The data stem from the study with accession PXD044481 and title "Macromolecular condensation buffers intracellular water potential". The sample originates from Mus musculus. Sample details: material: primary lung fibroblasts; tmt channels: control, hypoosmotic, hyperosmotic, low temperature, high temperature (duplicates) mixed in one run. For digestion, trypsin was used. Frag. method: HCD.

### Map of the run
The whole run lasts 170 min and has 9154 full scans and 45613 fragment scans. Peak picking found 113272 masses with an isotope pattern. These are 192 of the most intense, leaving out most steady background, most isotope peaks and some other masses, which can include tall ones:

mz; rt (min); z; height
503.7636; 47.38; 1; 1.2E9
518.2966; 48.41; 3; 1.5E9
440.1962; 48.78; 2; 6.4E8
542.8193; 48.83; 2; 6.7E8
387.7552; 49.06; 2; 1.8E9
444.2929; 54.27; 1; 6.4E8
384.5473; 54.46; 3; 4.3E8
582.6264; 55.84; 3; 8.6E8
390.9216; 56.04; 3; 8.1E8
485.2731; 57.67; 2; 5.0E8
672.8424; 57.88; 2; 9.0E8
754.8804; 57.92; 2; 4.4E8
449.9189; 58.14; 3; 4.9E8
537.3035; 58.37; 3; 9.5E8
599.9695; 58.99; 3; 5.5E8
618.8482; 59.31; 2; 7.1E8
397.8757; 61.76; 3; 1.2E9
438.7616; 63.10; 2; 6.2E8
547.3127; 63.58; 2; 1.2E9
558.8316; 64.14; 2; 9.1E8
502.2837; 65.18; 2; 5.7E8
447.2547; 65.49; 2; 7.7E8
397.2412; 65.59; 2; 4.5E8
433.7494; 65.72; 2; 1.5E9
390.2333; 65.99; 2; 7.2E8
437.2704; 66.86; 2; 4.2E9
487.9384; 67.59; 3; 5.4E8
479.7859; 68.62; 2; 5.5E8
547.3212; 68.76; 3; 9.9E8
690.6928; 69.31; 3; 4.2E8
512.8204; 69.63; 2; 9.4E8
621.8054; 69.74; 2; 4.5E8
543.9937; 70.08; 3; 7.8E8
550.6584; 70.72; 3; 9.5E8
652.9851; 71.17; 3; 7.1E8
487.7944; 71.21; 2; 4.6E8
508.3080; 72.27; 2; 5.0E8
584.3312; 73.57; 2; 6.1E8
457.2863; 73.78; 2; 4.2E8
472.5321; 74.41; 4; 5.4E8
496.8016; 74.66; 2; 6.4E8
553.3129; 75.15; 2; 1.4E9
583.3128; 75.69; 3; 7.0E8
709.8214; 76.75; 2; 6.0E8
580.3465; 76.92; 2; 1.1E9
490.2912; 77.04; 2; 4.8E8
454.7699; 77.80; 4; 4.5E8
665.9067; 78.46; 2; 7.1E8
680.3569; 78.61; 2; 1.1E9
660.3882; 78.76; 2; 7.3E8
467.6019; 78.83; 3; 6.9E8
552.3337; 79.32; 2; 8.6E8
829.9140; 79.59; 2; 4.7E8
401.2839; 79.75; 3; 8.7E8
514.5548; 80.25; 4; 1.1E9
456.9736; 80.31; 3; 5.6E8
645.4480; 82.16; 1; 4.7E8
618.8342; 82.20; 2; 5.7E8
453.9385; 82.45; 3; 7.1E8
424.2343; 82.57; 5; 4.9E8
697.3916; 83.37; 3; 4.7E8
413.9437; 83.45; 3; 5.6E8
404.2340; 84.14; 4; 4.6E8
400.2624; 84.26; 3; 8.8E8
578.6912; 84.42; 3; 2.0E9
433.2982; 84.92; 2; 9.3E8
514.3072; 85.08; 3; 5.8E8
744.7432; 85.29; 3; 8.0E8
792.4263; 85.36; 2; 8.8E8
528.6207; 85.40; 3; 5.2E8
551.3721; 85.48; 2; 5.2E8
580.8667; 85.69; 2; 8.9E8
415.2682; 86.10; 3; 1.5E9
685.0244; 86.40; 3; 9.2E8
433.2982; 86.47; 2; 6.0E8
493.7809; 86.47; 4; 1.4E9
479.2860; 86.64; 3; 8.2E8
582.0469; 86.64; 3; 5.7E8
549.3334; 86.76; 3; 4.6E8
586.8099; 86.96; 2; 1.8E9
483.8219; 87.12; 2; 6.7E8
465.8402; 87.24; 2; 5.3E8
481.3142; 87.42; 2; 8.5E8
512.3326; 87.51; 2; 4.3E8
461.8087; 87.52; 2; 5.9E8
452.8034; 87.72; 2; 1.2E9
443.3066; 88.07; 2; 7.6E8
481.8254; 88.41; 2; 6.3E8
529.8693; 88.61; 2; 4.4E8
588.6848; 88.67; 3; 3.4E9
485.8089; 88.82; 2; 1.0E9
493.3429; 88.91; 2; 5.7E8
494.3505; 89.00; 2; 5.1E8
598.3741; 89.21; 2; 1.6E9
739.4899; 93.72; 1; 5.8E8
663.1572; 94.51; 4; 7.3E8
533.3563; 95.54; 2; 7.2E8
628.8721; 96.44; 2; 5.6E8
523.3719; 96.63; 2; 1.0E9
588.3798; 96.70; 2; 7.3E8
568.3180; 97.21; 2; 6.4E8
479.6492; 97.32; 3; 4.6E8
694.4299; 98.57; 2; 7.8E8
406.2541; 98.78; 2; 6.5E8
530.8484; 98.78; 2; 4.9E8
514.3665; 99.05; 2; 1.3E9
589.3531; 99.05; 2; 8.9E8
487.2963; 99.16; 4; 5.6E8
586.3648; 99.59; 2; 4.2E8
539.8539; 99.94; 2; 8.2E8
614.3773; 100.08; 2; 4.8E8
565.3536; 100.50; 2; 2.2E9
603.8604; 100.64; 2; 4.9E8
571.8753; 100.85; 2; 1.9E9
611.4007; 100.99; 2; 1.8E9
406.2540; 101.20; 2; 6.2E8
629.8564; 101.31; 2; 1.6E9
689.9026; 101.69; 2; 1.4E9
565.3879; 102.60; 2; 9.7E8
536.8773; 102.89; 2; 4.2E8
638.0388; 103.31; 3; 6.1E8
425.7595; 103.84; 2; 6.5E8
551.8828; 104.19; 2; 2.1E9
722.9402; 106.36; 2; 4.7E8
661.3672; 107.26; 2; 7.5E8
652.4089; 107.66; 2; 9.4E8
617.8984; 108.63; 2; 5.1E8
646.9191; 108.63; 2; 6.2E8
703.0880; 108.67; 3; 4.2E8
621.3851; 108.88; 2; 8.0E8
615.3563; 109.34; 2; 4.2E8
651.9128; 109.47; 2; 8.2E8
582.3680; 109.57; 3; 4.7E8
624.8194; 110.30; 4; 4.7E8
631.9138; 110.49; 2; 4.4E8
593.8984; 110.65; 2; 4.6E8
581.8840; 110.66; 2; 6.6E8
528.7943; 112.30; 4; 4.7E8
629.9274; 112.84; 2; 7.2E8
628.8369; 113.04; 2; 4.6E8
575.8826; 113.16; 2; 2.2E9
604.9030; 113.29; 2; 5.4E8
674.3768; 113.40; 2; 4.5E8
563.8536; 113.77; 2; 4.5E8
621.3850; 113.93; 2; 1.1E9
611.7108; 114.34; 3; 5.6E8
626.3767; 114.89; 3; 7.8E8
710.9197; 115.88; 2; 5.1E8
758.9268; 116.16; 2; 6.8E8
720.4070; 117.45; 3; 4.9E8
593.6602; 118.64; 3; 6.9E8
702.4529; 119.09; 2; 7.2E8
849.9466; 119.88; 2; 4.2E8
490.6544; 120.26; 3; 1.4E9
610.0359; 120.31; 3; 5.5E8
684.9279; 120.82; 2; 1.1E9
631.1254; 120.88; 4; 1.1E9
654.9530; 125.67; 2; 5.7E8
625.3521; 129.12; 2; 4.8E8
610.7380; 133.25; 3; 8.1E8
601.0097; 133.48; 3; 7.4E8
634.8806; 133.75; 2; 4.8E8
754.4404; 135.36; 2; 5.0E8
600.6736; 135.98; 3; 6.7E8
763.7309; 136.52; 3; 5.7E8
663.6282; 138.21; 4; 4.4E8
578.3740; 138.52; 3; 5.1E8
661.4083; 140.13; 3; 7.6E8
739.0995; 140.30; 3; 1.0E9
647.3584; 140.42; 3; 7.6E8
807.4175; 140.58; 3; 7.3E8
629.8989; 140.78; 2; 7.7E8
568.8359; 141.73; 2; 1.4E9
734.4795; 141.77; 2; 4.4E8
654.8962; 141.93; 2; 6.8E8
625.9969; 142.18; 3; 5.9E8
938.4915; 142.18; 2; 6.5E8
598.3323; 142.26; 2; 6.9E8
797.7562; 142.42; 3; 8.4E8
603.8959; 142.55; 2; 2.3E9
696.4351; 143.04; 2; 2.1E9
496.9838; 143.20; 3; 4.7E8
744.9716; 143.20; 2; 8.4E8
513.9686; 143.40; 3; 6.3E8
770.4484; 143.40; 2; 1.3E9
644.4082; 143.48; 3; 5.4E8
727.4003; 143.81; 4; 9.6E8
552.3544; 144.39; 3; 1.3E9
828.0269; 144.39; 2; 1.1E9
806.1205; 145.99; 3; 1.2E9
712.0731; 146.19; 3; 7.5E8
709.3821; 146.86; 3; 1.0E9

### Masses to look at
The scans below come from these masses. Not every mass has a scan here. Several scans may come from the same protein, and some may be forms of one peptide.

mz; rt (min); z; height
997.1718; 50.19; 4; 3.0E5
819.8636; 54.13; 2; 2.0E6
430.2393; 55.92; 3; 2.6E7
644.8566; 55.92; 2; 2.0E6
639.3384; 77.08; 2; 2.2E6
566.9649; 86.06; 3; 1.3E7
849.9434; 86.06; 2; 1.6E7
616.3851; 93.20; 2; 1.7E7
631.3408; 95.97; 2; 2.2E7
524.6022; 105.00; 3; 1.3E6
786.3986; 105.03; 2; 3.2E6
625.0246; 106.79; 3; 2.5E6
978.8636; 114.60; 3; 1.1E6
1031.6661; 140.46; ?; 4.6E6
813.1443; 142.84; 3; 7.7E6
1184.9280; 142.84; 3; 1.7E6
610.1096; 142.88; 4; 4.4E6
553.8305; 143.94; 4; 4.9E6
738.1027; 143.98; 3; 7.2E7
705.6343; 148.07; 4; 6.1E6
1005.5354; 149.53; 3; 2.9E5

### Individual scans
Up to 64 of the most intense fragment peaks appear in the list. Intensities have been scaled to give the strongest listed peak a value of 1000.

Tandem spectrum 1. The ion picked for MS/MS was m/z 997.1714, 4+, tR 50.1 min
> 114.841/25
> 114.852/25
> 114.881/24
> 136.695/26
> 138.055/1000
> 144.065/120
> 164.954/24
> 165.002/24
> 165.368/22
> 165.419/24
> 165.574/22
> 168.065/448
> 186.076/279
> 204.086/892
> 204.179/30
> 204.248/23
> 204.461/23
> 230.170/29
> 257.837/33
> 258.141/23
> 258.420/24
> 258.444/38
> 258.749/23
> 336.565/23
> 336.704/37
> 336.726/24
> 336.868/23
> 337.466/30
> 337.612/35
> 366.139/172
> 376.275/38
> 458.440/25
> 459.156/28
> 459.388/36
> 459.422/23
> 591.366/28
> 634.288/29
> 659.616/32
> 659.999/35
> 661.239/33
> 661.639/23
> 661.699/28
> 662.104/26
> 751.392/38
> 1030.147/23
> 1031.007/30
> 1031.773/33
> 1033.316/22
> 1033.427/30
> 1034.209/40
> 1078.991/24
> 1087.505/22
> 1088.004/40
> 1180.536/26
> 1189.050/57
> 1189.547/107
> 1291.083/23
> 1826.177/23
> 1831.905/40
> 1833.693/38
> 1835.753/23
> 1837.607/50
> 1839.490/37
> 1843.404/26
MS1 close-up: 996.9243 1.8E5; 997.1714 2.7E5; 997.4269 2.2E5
Peak identities: y1 = 376.275 | y3 = 591.366 | y4 = 751.392 | b4 = 634.288 | ox HexNAc fragment = 138.055 | ox HexNAc fragment = 144.065 | ox HexNAc-2H2O = 168.065 | ox HexNAc-H2O = 186.076 | ox HexNAc = 204.086 | ox HexHexNAc = 366.139 | Y0^2 = 1087.505 | Y1^2 = 1189.050 | cleaved tag = 230.170 | Y0^2 13C = 1088.004 | Y1^2 13C = 1189.547
Best hit: [TMT6plex]-DSSDEANC[Carbamidomethyl]TTLC[Carbamidomethyl]SQK[TMT6plex] plus an N-glycan near 1810 Da; its composition is open, taking the precursor as the M+2 isotope peak
Assignment confidence: fairly confident

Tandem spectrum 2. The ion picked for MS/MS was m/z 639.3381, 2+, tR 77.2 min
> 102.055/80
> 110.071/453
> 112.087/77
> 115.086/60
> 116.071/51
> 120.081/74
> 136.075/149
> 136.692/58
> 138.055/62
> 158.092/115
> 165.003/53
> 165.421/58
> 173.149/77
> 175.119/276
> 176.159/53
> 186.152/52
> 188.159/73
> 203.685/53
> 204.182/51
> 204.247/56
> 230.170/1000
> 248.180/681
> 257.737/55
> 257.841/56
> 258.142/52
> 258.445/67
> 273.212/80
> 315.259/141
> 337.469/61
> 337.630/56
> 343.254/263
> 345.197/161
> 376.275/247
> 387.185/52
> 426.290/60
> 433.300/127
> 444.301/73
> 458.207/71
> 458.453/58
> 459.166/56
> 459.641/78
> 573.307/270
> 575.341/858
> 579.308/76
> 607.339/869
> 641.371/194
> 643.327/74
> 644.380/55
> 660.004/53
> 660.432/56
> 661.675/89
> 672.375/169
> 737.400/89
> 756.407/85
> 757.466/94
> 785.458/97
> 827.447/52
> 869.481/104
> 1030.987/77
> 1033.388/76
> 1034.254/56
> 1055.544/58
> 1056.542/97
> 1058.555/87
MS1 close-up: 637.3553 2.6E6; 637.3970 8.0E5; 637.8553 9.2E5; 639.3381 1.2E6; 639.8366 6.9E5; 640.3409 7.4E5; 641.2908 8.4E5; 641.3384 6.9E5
Peak identities: y1 = 175.119 | b1 = 345.197 | b3 = 573.307 | b4 = 672.375 | b5 = 785.458 | y1-NH3 = 158.092 | y7-CH4SO = 641.371 | y9-CH4SO = 869.481 | a4 = 644.380 | a5 = 757.466 | precursor-CH4SO^2 = 607.339 | imm(R-NH3) = 112.087 | cleaved tag = 230.170
Best hit: [TMT6plex]-DIDVIM[Oxidation]GGGR
Assignment confidence: fairly confident

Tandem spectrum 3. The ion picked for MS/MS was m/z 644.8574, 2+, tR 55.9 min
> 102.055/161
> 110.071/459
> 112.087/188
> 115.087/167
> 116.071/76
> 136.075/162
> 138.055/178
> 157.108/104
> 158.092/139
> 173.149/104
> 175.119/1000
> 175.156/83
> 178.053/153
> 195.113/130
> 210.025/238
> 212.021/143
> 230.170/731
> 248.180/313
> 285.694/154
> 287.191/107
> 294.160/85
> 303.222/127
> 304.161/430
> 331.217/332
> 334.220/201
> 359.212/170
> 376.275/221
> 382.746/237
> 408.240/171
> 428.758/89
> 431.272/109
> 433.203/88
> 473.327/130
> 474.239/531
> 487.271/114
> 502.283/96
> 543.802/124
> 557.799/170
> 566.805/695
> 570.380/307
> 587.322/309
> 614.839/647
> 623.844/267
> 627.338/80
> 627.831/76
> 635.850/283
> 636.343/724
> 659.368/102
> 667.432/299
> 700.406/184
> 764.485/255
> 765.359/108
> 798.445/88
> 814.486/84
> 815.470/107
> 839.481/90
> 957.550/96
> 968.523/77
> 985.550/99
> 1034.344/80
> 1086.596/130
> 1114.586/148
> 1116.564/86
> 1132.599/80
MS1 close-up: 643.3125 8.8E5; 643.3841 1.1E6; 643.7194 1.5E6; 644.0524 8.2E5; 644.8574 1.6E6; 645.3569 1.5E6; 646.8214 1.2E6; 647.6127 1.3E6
Peak identities: y1 = 175.119 | y2 = 304.161 | y3 = 433.203 | y6 = 815.470 | y6^2 = 408.240 | b1 = 359.212 | b2 = 474.239 | b3 = 587.322 | b4 = 700.406 | b5^2 = 428.758 | b6 = 985.550 | b7 = 1114.586 | b7^2 = 557.799 | y1-H2O = 157.108 | y1-NH3 = 158.092 | y6-NH3 = 798.445 | b5-NH3 = 839.481 | b6-NH3 = 968.523 | a1 = 331.217 | a6 = 957.550 | a7 = 1086.596 | precursor-H2O^2 = 635.850 | precursor-NH3^2 = 636.343 | imm(E) = 102.055 | imm(R-NH3) = 112.087 | cleaved tag = 230.170
Best hit: [TMT6plex]-EDLIREER
Assignment confidence: confident

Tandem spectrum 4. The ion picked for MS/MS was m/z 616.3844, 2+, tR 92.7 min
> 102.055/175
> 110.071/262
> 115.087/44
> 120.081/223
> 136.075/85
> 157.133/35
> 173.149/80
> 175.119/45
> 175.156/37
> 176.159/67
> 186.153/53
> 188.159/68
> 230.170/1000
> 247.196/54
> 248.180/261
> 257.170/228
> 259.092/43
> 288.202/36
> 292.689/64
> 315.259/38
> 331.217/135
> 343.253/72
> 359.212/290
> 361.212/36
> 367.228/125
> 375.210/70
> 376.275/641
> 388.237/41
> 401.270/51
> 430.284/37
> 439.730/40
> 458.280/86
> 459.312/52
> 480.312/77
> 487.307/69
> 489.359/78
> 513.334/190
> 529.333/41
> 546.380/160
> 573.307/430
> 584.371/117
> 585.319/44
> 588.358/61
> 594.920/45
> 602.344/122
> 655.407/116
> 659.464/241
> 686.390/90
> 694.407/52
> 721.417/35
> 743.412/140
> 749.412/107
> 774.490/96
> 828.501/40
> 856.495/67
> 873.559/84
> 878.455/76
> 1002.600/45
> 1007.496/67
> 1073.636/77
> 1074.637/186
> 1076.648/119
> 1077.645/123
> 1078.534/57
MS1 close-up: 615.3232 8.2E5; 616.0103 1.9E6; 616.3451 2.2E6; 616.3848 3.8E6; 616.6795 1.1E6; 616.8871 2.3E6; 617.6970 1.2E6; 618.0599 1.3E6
Peak identities: y1 = 376.275 | y2 = 489.359 | y3 = 546.380 | y4 = 659.464 | y5 = 774.490 | y6 = 873.559 | b1 = 359.212 | b2 = 458.280 | b3 = 573.307 | b4 = 686.390 | b5 = 743.412 | b6 = 856.495 | a1 = 331.217 | a2 = 430.284 | a6 = 828.501 | imm(E) = 102.055 | cleaved tag = 230.170
Best hit: [TMT6plex]-EVDLGLK[TMT6plex]
Assignment confidence: confident

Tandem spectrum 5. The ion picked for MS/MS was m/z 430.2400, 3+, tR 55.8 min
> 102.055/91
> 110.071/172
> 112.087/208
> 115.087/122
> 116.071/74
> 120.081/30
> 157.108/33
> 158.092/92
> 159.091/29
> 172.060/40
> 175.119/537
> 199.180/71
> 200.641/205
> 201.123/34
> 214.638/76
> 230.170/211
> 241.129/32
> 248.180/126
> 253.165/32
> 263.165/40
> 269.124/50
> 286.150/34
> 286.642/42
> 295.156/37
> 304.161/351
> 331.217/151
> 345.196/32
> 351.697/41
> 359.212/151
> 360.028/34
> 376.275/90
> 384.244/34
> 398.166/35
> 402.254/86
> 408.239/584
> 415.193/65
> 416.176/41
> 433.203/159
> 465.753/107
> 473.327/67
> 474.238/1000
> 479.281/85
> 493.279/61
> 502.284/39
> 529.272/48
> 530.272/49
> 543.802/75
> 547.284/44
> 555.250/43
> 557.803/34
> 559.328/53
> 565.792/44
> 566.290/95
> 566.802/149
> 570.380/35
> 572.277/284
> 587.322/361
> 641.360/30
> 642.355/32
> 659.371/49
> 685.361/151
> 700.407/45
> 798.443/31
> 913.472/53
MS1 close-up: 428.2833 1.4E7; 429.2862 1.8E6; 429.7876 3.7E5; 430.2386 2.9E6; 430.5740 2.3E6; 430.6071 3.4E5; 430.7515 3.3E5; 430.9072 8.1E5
The same neutral mass as scan 3, in a different charge state and at about the same time. Shared peaks include scan 3's b2, b3, b4, b7^2, y1, y2, y3 and y6^2.
Peak identities: y1 = 175.119 | y2 = 304.161 | y3 = 433.203 | y4^2 = 295.156 | y5^2 = 351.697 | y6^2 = 408.239 | y7^2 = 465.753 | b1 = 359.212 | b2 = 474.238 | b3 = 587.322 | b4 = 700.407 | b6^2 = 493.279 | b7^2 = 557.803 | y1-H2O = 157.108 | y1-NH3 = 158.092 | y2-H2O = 286.150 | y3-H2O = 415.193 | y3-NH3 = 416.176 | y4-NH3 = 572.277 | y4-NH3^2 = 286.642 | y5-NH3 = 685.361 | y6-NH3 = 798.443 | y7-NH3 = 913.472 | a1 = 331.217 | a3 = 559.328 | imm(E) = 102.055 | imm(R-NH3) = 112.087 | cleaved tag = 230.170
Best hit: [TMT6plex]-EDLIREER
Assignment confidence: confident

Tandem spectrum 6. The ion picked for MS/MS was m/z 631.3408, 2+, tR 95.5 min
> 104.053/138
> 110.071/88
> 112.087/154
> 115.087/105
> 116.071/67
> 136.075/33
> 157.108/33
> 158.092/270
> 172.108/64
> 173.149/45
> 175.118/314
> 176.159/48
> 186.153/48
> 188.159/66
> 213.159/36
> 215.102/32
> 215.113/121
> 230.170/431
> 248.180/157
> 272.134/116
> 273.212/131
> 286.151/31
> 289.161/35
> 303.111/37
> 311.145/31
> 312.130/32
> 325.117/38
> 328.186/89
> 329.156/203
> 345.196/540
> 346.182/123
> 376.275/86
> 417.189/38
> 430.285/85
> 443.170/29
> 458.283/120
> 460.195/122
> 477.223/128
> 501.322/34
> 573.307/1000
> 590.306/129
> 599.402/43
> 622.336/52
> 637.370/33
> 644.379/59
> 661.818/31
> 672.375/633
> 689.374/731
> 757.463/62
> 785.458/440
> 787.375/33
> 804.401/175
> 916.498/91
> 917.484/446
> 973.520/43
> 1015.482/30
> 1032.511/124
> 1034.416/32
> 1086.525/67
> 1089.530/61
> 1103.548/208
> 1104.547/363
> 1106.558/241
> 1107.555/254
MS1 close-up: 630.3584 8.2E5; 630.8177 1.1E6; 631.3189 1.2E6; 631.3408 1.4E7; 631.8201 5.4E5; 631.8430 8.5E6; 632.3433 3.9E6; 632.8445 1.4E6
Against scan 2, this peptide measures about 15.99 Da lighter. The peaks in common include that scan's b1, b3, b4, b5 and y1.
Peak identities: y1 = 175.118 | y3 = 289.161 | y4 = 346.182 | y5 = 477.223 | y6 = 590.306 | y7 = 689.374 | y8 = 804.401 | y9 = 917.484 | b1 = 345.196 | b2 = 458.283 | b3 = 573.307 | b4 = 672.375 | b5 = 785.458 | b6 = 916.498 | b7 = 973.520 | y1-H2O = 157.108 | y1-NH3 = 158.092 | y2-NH3 = 215.113 | y3-NH3 = 272.134 | y4-NH3 = 329.156 | y5-NH3 = 460.195 | y8-NH3 = 787.375 | a2 = 430.285 | a4 = 644.379 | a5 = 757.463 | precursor-H2O^2 = 622.336 | int. VI = 213.159 | int. DV = 215.102 | int. MGGG = 303.111 | int. IDV = 328.186 | imm(M) = 104.053 | imm(R-NH3) = 112.087 | cleaved tag = 230.170
Best hit: [TMT6plex]-DIDVIMGGGR
Assignment confidence: confident

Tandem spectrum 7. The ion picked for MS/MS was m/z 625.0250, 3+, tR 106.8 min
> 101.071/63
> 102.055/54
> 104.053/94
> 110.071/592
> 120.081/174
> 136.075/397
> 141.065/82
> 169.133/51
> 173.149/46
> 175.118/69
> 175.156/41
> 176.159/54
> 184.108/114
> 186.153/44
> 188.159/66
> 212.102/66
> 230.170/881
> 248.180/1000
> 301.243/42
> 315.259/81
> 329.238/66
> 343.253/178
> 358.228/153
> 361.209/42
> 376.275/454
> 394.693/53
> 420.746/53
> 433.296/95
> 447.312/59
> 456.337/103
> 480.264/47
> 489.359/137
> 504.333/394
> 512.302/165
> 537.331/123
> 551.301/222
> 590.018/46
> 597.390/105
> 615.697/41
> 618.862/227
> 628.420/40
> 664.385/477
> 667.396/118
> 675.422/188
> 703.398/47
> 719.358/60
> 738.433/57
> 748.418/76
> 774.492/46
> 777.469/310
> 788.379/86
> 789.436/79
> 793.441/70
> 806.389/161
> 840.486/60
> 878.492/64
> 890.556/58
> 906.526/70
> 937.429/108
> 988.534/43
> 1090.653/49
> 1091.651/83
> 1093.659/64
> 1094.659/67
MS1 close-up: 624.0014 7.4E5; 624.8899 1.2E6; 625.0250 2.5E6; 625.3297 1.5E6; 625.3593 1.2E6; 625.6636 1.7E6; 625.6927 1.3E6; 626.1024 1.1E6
Peak identities: no ion series assigned
Best hit: unidentified

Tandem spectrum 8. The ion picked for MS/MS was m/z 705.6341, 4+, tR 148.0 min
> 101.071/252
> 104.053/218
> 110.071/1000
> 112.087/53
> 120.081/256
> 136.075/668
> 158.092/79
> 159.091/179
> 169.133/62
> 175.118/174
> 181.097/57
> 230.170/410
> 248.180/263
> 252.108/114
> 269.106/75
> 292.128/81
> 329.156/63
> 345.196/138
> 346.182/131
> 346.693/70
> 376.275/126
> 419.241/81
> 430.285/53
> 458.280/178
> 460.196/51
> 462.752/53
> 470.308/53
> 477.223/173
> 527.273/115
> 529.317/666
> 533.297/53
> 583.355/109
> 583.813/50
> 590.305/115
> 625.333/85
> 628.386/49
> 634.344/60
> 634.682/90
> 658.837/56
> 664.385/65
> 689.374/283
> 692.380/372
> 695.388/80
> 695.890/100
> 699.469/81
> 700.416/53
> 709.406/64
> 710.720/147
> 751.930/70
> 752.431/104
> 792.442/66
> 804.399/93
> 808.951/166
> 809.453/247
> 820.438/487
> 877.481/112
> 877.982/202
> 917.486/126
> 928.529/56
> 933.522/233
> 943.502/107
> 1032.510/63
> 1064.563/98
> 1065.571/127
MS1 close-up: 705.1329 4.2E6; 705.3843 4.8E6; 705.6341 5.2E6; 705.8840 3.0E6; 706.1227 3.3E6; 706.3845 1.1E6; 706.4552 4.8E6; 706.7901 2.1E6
Peak identities: y1 = 175.118 | y4 = 346.182 | y5 = 477.223 | y6 = 590.305 | y7 = 689.374 | y8 = 804.399 | y9 = 917.486 | y10 = 1032.510 | y11^2 = 695.388 | y12^2 = 751.930 | y13^2 = 808.951 | y14^2 = 877.481 | b1 = 345.196 | b2 = 458.280 | b3 = 529.317 | b4 = 692.380 | b5 = 820.438 | b6 = 933.522 | b7 = 1064.563 | b12^3 = 634.344 | y1-NH3 = 158.092 | y4-NH3 = 329.156 | y5-NH3 = 460.196 | a2 = 430.285 | a4 = 664.385 | a5 = 792.442 | int. HN = 252.108 | int. MH = 269.106 | int. YQ = 292.128 | int. NIK[TMT6plex]D = 700.416 | imm(Q) = 101.071 | imm(M) = 104.053 | imm(H) = 110.071 | imm(R-NH3) = 112.087 | imm(Y) = 136.075 | cleaved tag = 230.170 | b12^3 13C = 634.682 | y11^2 13C = 695.890 | y12^2 13C = 752.431 | y13^2 13C = 809.453 | y14^2 13C = 877.982 | b7 13C = 1065.571
Best hit: [TMT6plex]-DIAYQLMHNIK[TMT6plex]DIDVIMGGGR selected as M+2
Assignment confidence: fairly confident

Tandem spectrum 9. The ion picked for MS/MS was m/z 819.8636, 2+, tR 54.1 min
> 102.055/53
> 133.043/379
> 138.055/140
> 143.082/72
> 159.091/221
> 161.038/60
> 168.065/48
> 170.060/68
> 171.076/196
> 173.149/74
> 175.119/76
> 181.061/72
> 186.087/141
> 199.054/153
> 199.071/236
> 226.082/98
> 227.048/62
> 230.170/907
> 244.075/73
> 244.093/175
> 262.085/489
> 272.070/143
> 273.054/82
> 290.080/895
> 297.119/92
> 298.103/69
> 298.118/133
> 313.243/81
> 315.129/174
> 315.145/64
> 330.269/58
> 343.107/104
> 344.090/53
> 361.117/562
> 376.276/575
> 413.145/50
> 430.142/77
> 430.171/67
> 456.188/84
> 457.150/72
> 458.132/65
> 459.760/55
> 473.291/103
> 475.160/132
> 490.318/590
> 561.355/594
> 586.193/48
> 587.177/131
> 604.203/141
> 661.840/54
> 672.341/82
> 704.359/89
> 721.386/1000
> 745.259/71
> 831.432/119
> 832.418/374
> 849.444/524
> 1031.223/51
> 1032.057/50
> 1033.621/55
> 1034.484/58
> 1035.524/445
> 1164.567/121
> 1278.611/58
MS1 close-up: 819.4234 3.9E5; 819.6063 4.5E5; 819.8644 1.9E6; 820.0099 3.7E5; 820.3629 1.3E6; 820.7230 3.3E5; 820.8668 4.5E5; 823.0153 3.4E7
Peak identities: y1 = 376.276 | y2 = 490.318 | y3 = 561.355 | y4 = 721.386 | y5 = 849.444 | y6 = 1035.524 | y7 = 1164.567 | y8 = 1278.611 | b2 = 290.080 | b3 = 361.117 | b4 = 475.160 | b5 = 604.203 | y2-NH3 = 473.291 | y4-NH3 = 704.359 | y5-NH3 = 832.418 | b2-H2O = 272.070 | b3-H2O = 343.107 | b4-H2O = 457.150 | b4-NH3 = 458.132 | b5-H2O = 586.193 | b5-NH3 = 587.177 | a1 = 133.043 | a2 = 262.085 | int. AN = 186.087 | int. NE-H2O = 226.082 | int. NE = 244.093 | int. EAN-H2O = 297.119 | int. EAN = 315.129 | int. WQ = 315.145 | int. NEW = 430.171 | imm(E) = 102.055 | imm(W) = 159.091 | cleaved tag = 230.170
Best hit: C[Carbamidomethyl]EANEWQC[Carbamidomethyl]ANK[TMT6plex]
Assignment confidence: confident

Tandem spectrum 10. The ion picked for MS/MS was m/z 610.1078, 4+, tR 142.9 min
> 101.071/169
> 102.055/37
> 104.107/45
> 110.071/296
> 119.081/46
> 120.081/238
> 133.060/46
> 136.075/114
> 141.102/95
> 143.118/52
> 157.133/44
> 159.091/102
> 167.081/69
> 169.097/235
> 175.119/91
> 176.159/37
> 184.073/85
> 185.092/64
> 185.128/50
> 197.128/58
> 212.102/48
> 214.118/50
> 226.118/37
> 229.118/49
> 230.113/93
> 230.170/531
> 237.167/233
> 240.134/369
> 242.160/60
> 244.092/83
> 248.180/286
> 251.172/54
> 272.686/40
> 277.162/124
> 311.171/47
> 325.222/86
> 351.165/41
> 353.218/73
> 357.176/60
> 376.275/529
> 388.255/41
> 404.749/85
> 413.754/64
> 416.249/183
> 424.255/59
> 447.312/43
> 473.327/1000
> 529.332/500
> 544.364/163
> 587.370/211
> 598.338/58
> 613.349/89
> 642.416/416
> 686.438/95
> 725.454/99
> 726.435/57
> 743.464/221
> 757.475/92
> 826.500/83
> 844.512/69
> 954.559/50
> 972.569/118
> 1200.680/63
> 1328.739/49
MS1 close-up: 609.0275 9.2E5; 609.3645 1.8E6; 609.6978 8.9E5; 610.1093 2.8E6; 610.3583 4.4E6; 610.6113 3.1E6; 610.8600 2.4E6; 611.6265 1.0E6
Peak identities: y1 = 376.275 | y2 = 473.327 | y2^2 = 237.167 | y3 = 587.370 | y4 = 686.438 | y5 = 757.475 | b1 = 416.249 | b2 = 529.332 | b3 = 642.416 | b4 = 743.464 | b5 = 844.512 | b6 = 972.569 | b8 = 1200.680 | b9 = 1328.739 | b4-H2O = 725.454 | b5-H2O = 826.500 | b6-H2O = 954.559 | a1 = 388.255 | int. PA-CO = 141.102 | int. AI-CO = 157.133 | int. PA = 169.097 | int. AI = 185.128 | int. NP = 212.102 | int. VN = 214.118 | int. QP = 226.118 | int. LD = 229.118 | int. TQ = 230.113 | int. PAA = 240.134 | int. DQ = 244.092 | int. VNP = 311.171 | int. PAAI = 353.218 | int. QLD = 357.176 | int. PAAIA = 424.255 | imm(Q) = 101.071 | imm(W) = 159.091 | cleaved tag = 230.170
Best hit: [TMT6plex]-WLITTQLDQPAAIAVNPK[TMT6plex]
Assignment confidence: confident

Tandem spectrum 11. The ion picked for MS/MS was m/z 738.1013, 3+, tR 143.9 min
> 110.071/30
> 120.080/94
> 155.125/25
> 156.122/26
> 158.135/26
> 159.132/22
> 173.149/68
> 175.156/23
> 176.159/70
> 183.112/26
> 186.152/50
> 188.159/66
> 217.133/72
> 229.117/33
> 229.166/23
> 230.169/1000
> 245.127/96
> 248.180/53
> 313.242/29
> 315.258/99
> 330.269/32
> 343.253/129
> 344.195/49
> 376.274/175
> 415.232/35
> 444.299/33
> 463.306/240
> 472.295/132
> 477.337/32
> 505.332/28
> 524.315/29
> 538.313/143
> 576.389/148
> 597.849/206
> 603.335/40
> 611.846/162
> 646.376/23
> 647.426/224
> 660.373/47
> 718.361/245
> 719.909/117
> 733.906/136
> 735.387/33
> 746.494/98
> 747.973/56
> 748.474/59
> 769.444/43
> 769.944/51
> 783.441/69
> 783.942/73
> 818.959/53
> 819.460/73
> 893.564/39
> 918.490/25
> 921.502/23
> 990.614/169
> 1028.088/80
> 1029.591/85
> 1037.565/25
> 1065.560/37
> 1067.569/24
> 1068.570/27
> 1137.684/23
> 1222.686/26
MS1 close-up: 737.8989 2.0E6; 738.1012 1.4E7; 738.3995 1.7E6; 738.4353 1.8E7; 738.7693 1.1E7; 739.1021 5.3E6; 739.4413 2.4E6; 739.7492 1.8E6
Peak identities: y1 = 376.274 | y2 = 463.306 | y3 = 576.389 | y4 = 647.426 | y5 = 746.494 | y6 = 893.564 | y7 = 990.614 | y8 = 1137.684 | y9^2 = 747.973 | b1 = 343.253 | b2 = 472.295 | b3 = 603.335 | b4 = 718.361 | b5^2 = 538.313 | b6 = 1222.686 | b6^2 = 611.846 | b7^2 = 660.373 | b8^2 = 733.906 | b9^2 = 783.441 | b10^2 = 818.959 | a1 = 315.258 | a2 = 444.299 | int. FP-CO = 217.133 | int. FP = 245.127 | int. PFV = 344.195 | int. PFVA = 415.232 | int. K[TMT6plex]F-CO = 477.337 | int. K[TMT6plex]F = 505.332 | imm(F) = 120.080 | cleaved tag = 230.169 | y9^2 13C = 748.474 | b9^2 13C = 783.942 | b10^2 13C = 819.460
Best hit: [TMT6plex]-LEMDK[TMT6plex]FPFVALSK[TMT6plex]
Assignment confidence: confident

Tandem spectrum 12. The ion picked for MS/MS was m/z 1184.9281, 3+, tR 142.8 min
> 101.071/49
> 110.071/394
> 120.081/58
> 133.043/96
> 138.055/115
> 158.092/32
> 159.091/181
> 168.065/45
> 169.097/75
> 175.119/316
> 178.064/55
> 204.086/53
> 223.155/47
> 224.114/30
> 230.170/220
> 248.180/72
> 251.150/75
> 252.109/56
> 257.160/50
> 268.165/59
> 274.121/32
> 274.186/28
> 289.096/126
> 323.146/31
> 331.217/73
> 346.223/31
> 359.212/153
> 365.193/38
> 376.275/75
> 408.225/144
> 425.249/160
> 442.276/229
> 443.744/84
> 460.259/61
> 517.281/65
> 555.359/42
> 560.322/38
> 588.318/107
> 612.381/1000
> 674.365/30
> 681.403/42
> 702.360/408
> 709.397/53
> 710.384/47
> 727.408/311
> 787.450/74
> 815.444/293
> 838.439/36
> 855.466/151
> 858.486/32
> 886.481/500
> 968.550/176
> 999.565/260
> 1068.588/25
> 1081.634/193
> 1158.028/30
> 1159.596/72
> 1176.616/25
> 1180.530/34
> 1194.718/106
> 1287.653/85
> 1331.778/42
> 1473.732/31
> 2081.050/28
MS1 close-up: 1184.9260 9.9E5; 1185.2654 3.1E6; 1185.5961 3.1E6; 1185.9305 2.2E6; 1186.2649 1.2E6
Peak identities: y1 = 175.119 | y2 = 274.186 | y4 = 442.276 | y5 = 555.359 | y6 = 612.381 | y7 = 727.408 | y8 = 855.466 | y9 = 968.550 | y10 = 1081.634 | y11 = 1194.718 | y12 = 1331.778 | b1 = 359.212 | b2 = 460.259 | b3 = 517.281 | b4 = 588.318 | b5 = 702.360 | b6 = 815.444 | b7 = 886.481 | b8 = 999.565 | b9 = 1159.596 | b10 = 1287.653 | b11 = 1473.732 | y1-NH3 = 158.092 | y2-NH3 = 257.160 | y4-NH3 = 425.249 | y7-NH3 = 710.384 | y8-NH3 = 838.439 | a1 = 331.217 | a4 = 560.322 | a5 = 674.365 | a6 = 787.450 | a7 = 858.486 | int. PA = 169.097 | int. HL-CO = 223.155 | int. NH-CO = 224.114 | int. HL = 251.150 | int. NH = 252.109 | int. GLP = 268.165 | int. IC[Carbamidomethyl] = 274.121 | int. C[Carbamidomethyl]Q = 289.096 | int. ANH = 323.146 | int. NHL = 365.193 | imm(Q) = 101.071 | imm(H) = 110.071 | imm(F) = 120.081 | imm(C(cam)) = 133.043 | imm(W) = 159.091 | cleaved tag = 230.170
Best hit: [TMT6plex]-ETGANLAIC[Carbamidomethyl]QWGFDDEANHLLLQN[Deamidated]GLPAVR
Assignment confidence: confident

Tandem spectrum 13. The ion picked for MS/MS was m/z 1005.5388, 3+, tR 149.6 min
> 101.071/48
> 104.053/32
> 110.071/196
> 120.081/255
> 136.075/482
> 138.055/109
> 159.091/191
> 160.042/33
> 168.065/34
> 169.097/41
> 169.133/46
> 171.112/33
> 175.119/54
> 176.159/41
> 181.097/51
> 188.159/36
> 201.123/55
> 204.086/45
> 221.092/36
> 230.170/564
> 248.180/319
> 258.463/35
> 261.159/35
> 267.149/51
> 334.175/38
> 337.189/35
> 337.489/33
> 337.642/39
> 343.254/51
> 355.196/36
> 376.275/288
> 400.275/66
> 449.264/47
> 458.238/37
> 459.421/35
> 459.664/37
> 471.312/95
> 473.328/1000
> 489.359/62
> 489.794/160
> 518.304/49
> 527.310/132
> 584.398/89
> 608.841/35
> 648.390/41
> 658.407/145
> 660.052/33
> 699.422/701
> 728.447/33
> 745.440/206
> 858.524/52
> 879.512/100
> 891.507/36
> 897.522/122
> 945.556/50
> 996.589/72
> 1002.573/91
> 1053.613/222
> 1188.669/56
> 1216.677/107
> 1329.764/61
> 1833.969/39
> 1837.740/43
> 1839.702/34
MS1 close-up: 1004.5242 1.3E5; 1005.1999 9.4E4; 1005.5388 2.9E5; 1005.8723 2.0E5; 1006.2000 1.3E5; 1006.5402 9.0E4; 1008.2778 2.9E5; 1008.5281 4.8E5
Peak identities: y1 = 376.275 | y2 = 473.328 | y4 = 658.407 | y5 = 745.440 | y6 = 858.524 | y7 = 945.556 | y8 = 1002.573 | b2 = 400.275 | b3 = 471.312 | b4 = 584.398 | b5 = 699.422 | b7 = 897.522 | b8 = 996.589 | b9 = 1053.613 | b10 = 1216.677 | b11 = 1329.764 | b7-H2O = 879.512 | int. TV = 201.123 | int. GY = 221.092 | int. LF = 261.159 | int. GYL = 334.175 | int. PTVG = 355.196 | imm(Q) = 101.071 | imm(F) = 120.081 | imm(Y) = 136.075 | imm(W) = 159.091 | cleaved tag = 230.170
Best hit: [TMT6plex]-GIALDPTVGYLFFSDWGSLSGQPK[TMT6plex] selected as M+1
Assignment confidence: confident

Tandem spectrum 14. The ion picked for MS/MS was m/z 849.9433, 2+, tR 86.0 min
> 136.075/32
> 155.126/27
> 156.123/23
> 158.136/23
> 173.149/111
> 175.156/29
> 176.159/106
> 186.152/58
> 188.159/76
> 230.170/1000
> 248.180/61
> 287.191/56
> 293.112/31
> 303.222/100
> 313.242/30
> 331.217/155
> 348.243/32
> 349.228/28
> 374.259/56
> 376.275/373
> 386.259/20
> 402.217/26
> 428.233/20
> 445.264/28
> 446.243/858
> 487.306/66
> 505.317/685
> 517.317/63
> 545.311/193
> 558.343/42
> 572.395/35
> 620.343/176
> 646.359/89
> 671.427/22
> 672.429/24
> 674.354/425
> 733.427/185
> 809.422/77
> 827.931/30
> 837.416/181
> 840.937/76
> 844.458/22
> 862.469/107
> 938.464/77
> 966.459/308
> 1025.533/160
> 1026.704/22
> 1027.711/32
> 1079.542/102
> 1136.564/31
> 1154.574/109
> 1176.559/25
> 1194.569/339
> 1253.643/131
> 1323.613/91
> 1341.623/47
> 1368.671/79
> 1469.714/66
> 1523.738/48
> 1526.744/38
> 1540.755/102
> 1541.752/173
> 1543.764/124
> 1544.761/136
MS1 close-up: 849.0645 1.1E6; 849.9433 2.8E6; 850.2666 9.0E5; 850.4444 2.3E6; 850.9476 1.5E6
Peak identities: y1 = 376.275 | y2 = 505.317 | y3 = 620.343 | y4 = 733.427 | y5 = 862.469 | y6 = 1025.533 | y7 = 1154.574 | y8 = 1253.643 | y9 = 1368.671 | b1 = 331.217 | b2 = 446.243 | b3 = 545.311 | b4 = 674.354 | b5 = 837.416 | b6 = 966.459 | b7 = 1079.542 | b8 = 1194.569 | b9 = 1323.613 | y2-H2O = 487.306 | y5-H2O = 844.458 | y7-H2O = 1136.564 | b2-H2O = 428.233 | b8-H2O = 1176.559 | a1 = 303.222 | a3 = 517.317 | a4 = 646.359 | a5 = 809.422 | a6 = 938.464 | precursor-H2O^2 = 840.937 | int. EY = 293.112 | imm(Y) = 136.075 | cleaved tag = 230.170
Best hit: [TMT6plex]-TDVEYELDEK[TMT6plex]
Assignment confidence: confident

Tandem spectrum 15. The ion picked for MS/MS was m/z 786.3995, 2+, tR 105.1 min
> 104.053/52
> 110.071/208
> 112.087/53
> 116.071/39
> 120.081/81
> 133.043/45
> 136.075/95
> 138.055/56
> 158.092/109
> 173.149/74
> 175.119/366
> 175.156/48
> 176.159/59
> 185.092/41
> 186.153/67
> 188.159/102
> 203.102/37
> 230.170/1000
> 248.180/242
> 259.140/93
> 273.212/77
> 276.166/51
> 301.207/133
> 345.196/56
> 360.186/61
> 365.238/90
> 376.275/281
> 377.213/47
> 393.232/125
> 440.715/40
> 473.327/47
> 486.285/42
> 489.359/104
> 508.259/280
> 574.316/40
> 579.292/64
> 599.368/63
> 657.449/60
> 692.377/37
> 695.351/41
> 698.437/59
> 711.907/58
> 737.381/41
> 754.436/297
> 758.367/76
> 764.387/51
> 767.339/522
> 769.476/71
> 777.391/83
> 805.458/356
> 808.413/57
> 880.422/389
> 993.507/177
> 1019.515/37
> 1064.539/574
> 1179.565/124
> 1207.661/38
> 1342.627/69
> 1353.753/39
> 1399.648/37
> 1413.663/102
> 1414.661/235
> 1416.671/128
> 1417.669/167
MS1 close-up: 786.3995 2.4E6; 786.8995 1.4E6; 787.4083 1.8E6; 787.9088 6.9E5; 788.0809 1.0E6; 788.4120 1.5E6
Peak identities: y1 = 175.119 | y2 = 276.166 | y3 = 377.213 | y5 = 579.292 | y6 = 692.377 | y7 = 805.458 | y11 = 1179.565 | b1 = 393.232 | b2 = 508.259 | b5 = 767.339 | b6 = 880.422 | b7 = 993.507 | b8 = 1064.539 | y1-NH3 = 158.092 | y2-NH3 = 259.140 | y3-NH3 = 360.186 | a1 = 365.238 | precursor-H2O^2 = 777.391 | int. TT-H2O = 185.092 | int. TT = 203.102 | imm(M) = 104.053 | imm(R-NH3) = 112.087 | imm(Y) = 136.075 | cleaved tag = 230.170
Best hit: [TMT6plex]-YDGSDLIAMTTR
Assignment confidence: confident

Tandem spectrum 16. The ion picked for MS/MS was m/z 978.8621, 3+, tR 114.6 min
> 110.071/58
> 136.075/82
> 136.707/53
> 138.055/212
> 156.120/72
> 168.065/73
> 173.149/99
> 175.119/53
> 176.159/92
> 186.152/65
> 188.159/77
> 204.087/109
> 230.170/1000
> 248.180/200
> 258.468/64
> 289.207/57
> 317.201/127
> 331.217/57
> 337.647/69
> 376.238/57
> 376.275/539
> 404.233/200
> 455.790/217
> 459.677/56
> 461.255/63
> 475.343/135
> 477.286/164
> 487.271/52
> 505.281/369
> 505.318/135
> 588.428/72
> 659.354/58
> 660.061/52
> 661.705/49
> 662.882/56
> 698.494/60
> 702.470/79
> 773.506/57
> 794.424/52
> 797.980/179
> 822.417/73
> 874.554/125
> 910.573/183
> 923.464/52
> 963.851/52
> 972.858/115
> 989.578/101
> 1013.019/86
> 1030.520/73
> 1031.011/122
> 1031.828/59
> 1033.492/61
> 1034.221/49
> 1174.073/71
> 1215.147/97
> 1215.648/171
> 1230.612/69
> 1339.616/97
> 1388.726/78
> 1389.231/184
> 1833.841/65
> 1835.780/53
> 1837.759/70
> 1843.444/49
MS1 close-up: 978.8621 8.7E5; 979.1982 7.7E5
Peak identities: y1 = 376.275 | y2 = 475.343 | y3 = 588.428 | y4 = 702.470 | y5 = 773.506 | y6 = 874.554 | y7 = 989.578 | y10^2 = 797.980 | y18^2 = 1215.147 | b1 = 317.201 | b2 = 404.233 | b3 = 505.281 | b5 = 659.354 | b6 = 822.417 | b7 = 923.464 | b11 = 1339.616 | b15^2 = 1030.520 | b3-H2O = 487.271 | a1 = 289.207 | a2 = 376.238 | a3 = 477.286 | a6 = 794.424 | precursor-NH3^3 = 972.858 | imm(Y) = 136.075 | cleaved tag = 230.170 | y18^2 13C = 1215.648
Best hit: [TMT6plex]-SSTPGYTATEDTFK[TMT6plex]DTANLVK[TMT6plex] selected as M+1
Assignment confidence: confident

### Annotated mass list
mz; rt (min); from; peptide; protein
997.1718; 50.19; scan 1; [TMT6plex]-DSSDEANC[Carbamidomethyl]TTLC[Carbamidomethyl]SQK[TMT6plex], glycosylated (about 1810 Da of glycan, composition uncertain), taking the precursor as the M+2 isotope peak; Lrp2
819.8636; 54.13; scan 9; C[Carbamidomethyl]EANEWQC[Carbamidomethyl]ANK[TMT6plex]; Lrp2
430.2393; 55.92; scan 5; [TMT6plex]-EDLIREER; Snrnp200
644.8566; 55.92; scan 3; [TMT6plex]-EDLIREER; Snrnp200
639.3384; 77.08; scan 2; [TMT6plex]-DIDVIM[Oxidation]GGGR; Alpl
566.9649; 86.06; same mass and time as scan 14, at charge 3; [TMT6plex]-TDVEYELDEK[TMT6plex]; Alpl
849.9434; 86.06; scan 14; [TMT6plex]-TDVEYELDEK[TMT6plex]; Alpl
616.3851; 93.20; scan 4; [TMT6plex]-EVDLGLK[TMT6plex]; Lrp2
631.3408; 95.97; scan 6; [TMT6plex]-DIDVIMGGGR; Alpl
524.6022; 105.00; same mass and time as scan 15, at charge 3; [TMT6plex]-YDGSDLIAMTTR; Lrp2
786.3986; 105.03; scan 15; [TMT6plex]-YDGSDLIAMTTR; Lrp2
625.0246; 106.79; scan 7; unassigned; -
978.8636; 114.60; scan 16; [TMT6plex]-SSTPGYTATEDTFK[TMT6plex]DTANLVK[TMT6plex] selected as M+1; Lrp2
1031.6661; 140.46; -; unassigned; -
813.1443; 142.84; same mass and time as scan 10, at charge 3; [TMT6plex]-WLITTQLDQPAAIAVNPK[TMT6plex]; Lrp2
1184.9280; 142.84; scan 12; [TMT6plex]-ETGANLAIC[Carbamidomethyl]QWGFDDEANHLLLQN[Deamidated]GLPAVR; Cct5
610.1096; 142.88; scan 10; [TMT6plex]-WLITTQLDQPAAIAVNPK[TMT6plex]; Lrp2
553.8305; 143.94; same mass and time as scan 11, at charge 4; [TMT6plex]-LEMDK[TMT6plex]FPFVALSK[TMT6plex]; Alpl
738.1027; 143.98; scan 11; [TMT6plex]-LEMDK[TMT6plex]FPFVALSK[TMT6plex]; Alpl
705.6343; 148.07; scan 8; [TMT6plex]-DIAYQLMHNIK[TMT6plex]DIDVIMGGGR selected as M+2; Alpl
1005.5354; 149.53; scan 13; [TMT6plex]-GIALDPTVGYLFFSDWGSLSGQPK[TMT6plex] selected as M+1; Lrp2

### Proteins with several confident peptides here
- Scans 1, 4, 9, 10, 13, 15 and 16: 7 peptides of Low-density lipoprotein receptor-related protein 2 (Lrp2, A2ARV4). These scans cover residues 172-186, 513-536, 2622-2633, 3596-3606, 4135-4141, 4180-4197 and 4635-4655 of its 4660 residues.
- Scans 2, 6, 8, 11 and 14: 4 peptides of Alkaline phosphatase, tissue-nonspecific isozyme (Alpl, P09242). These scans cover residues 87-99, 203-223 and 232-241 of its 524 residues.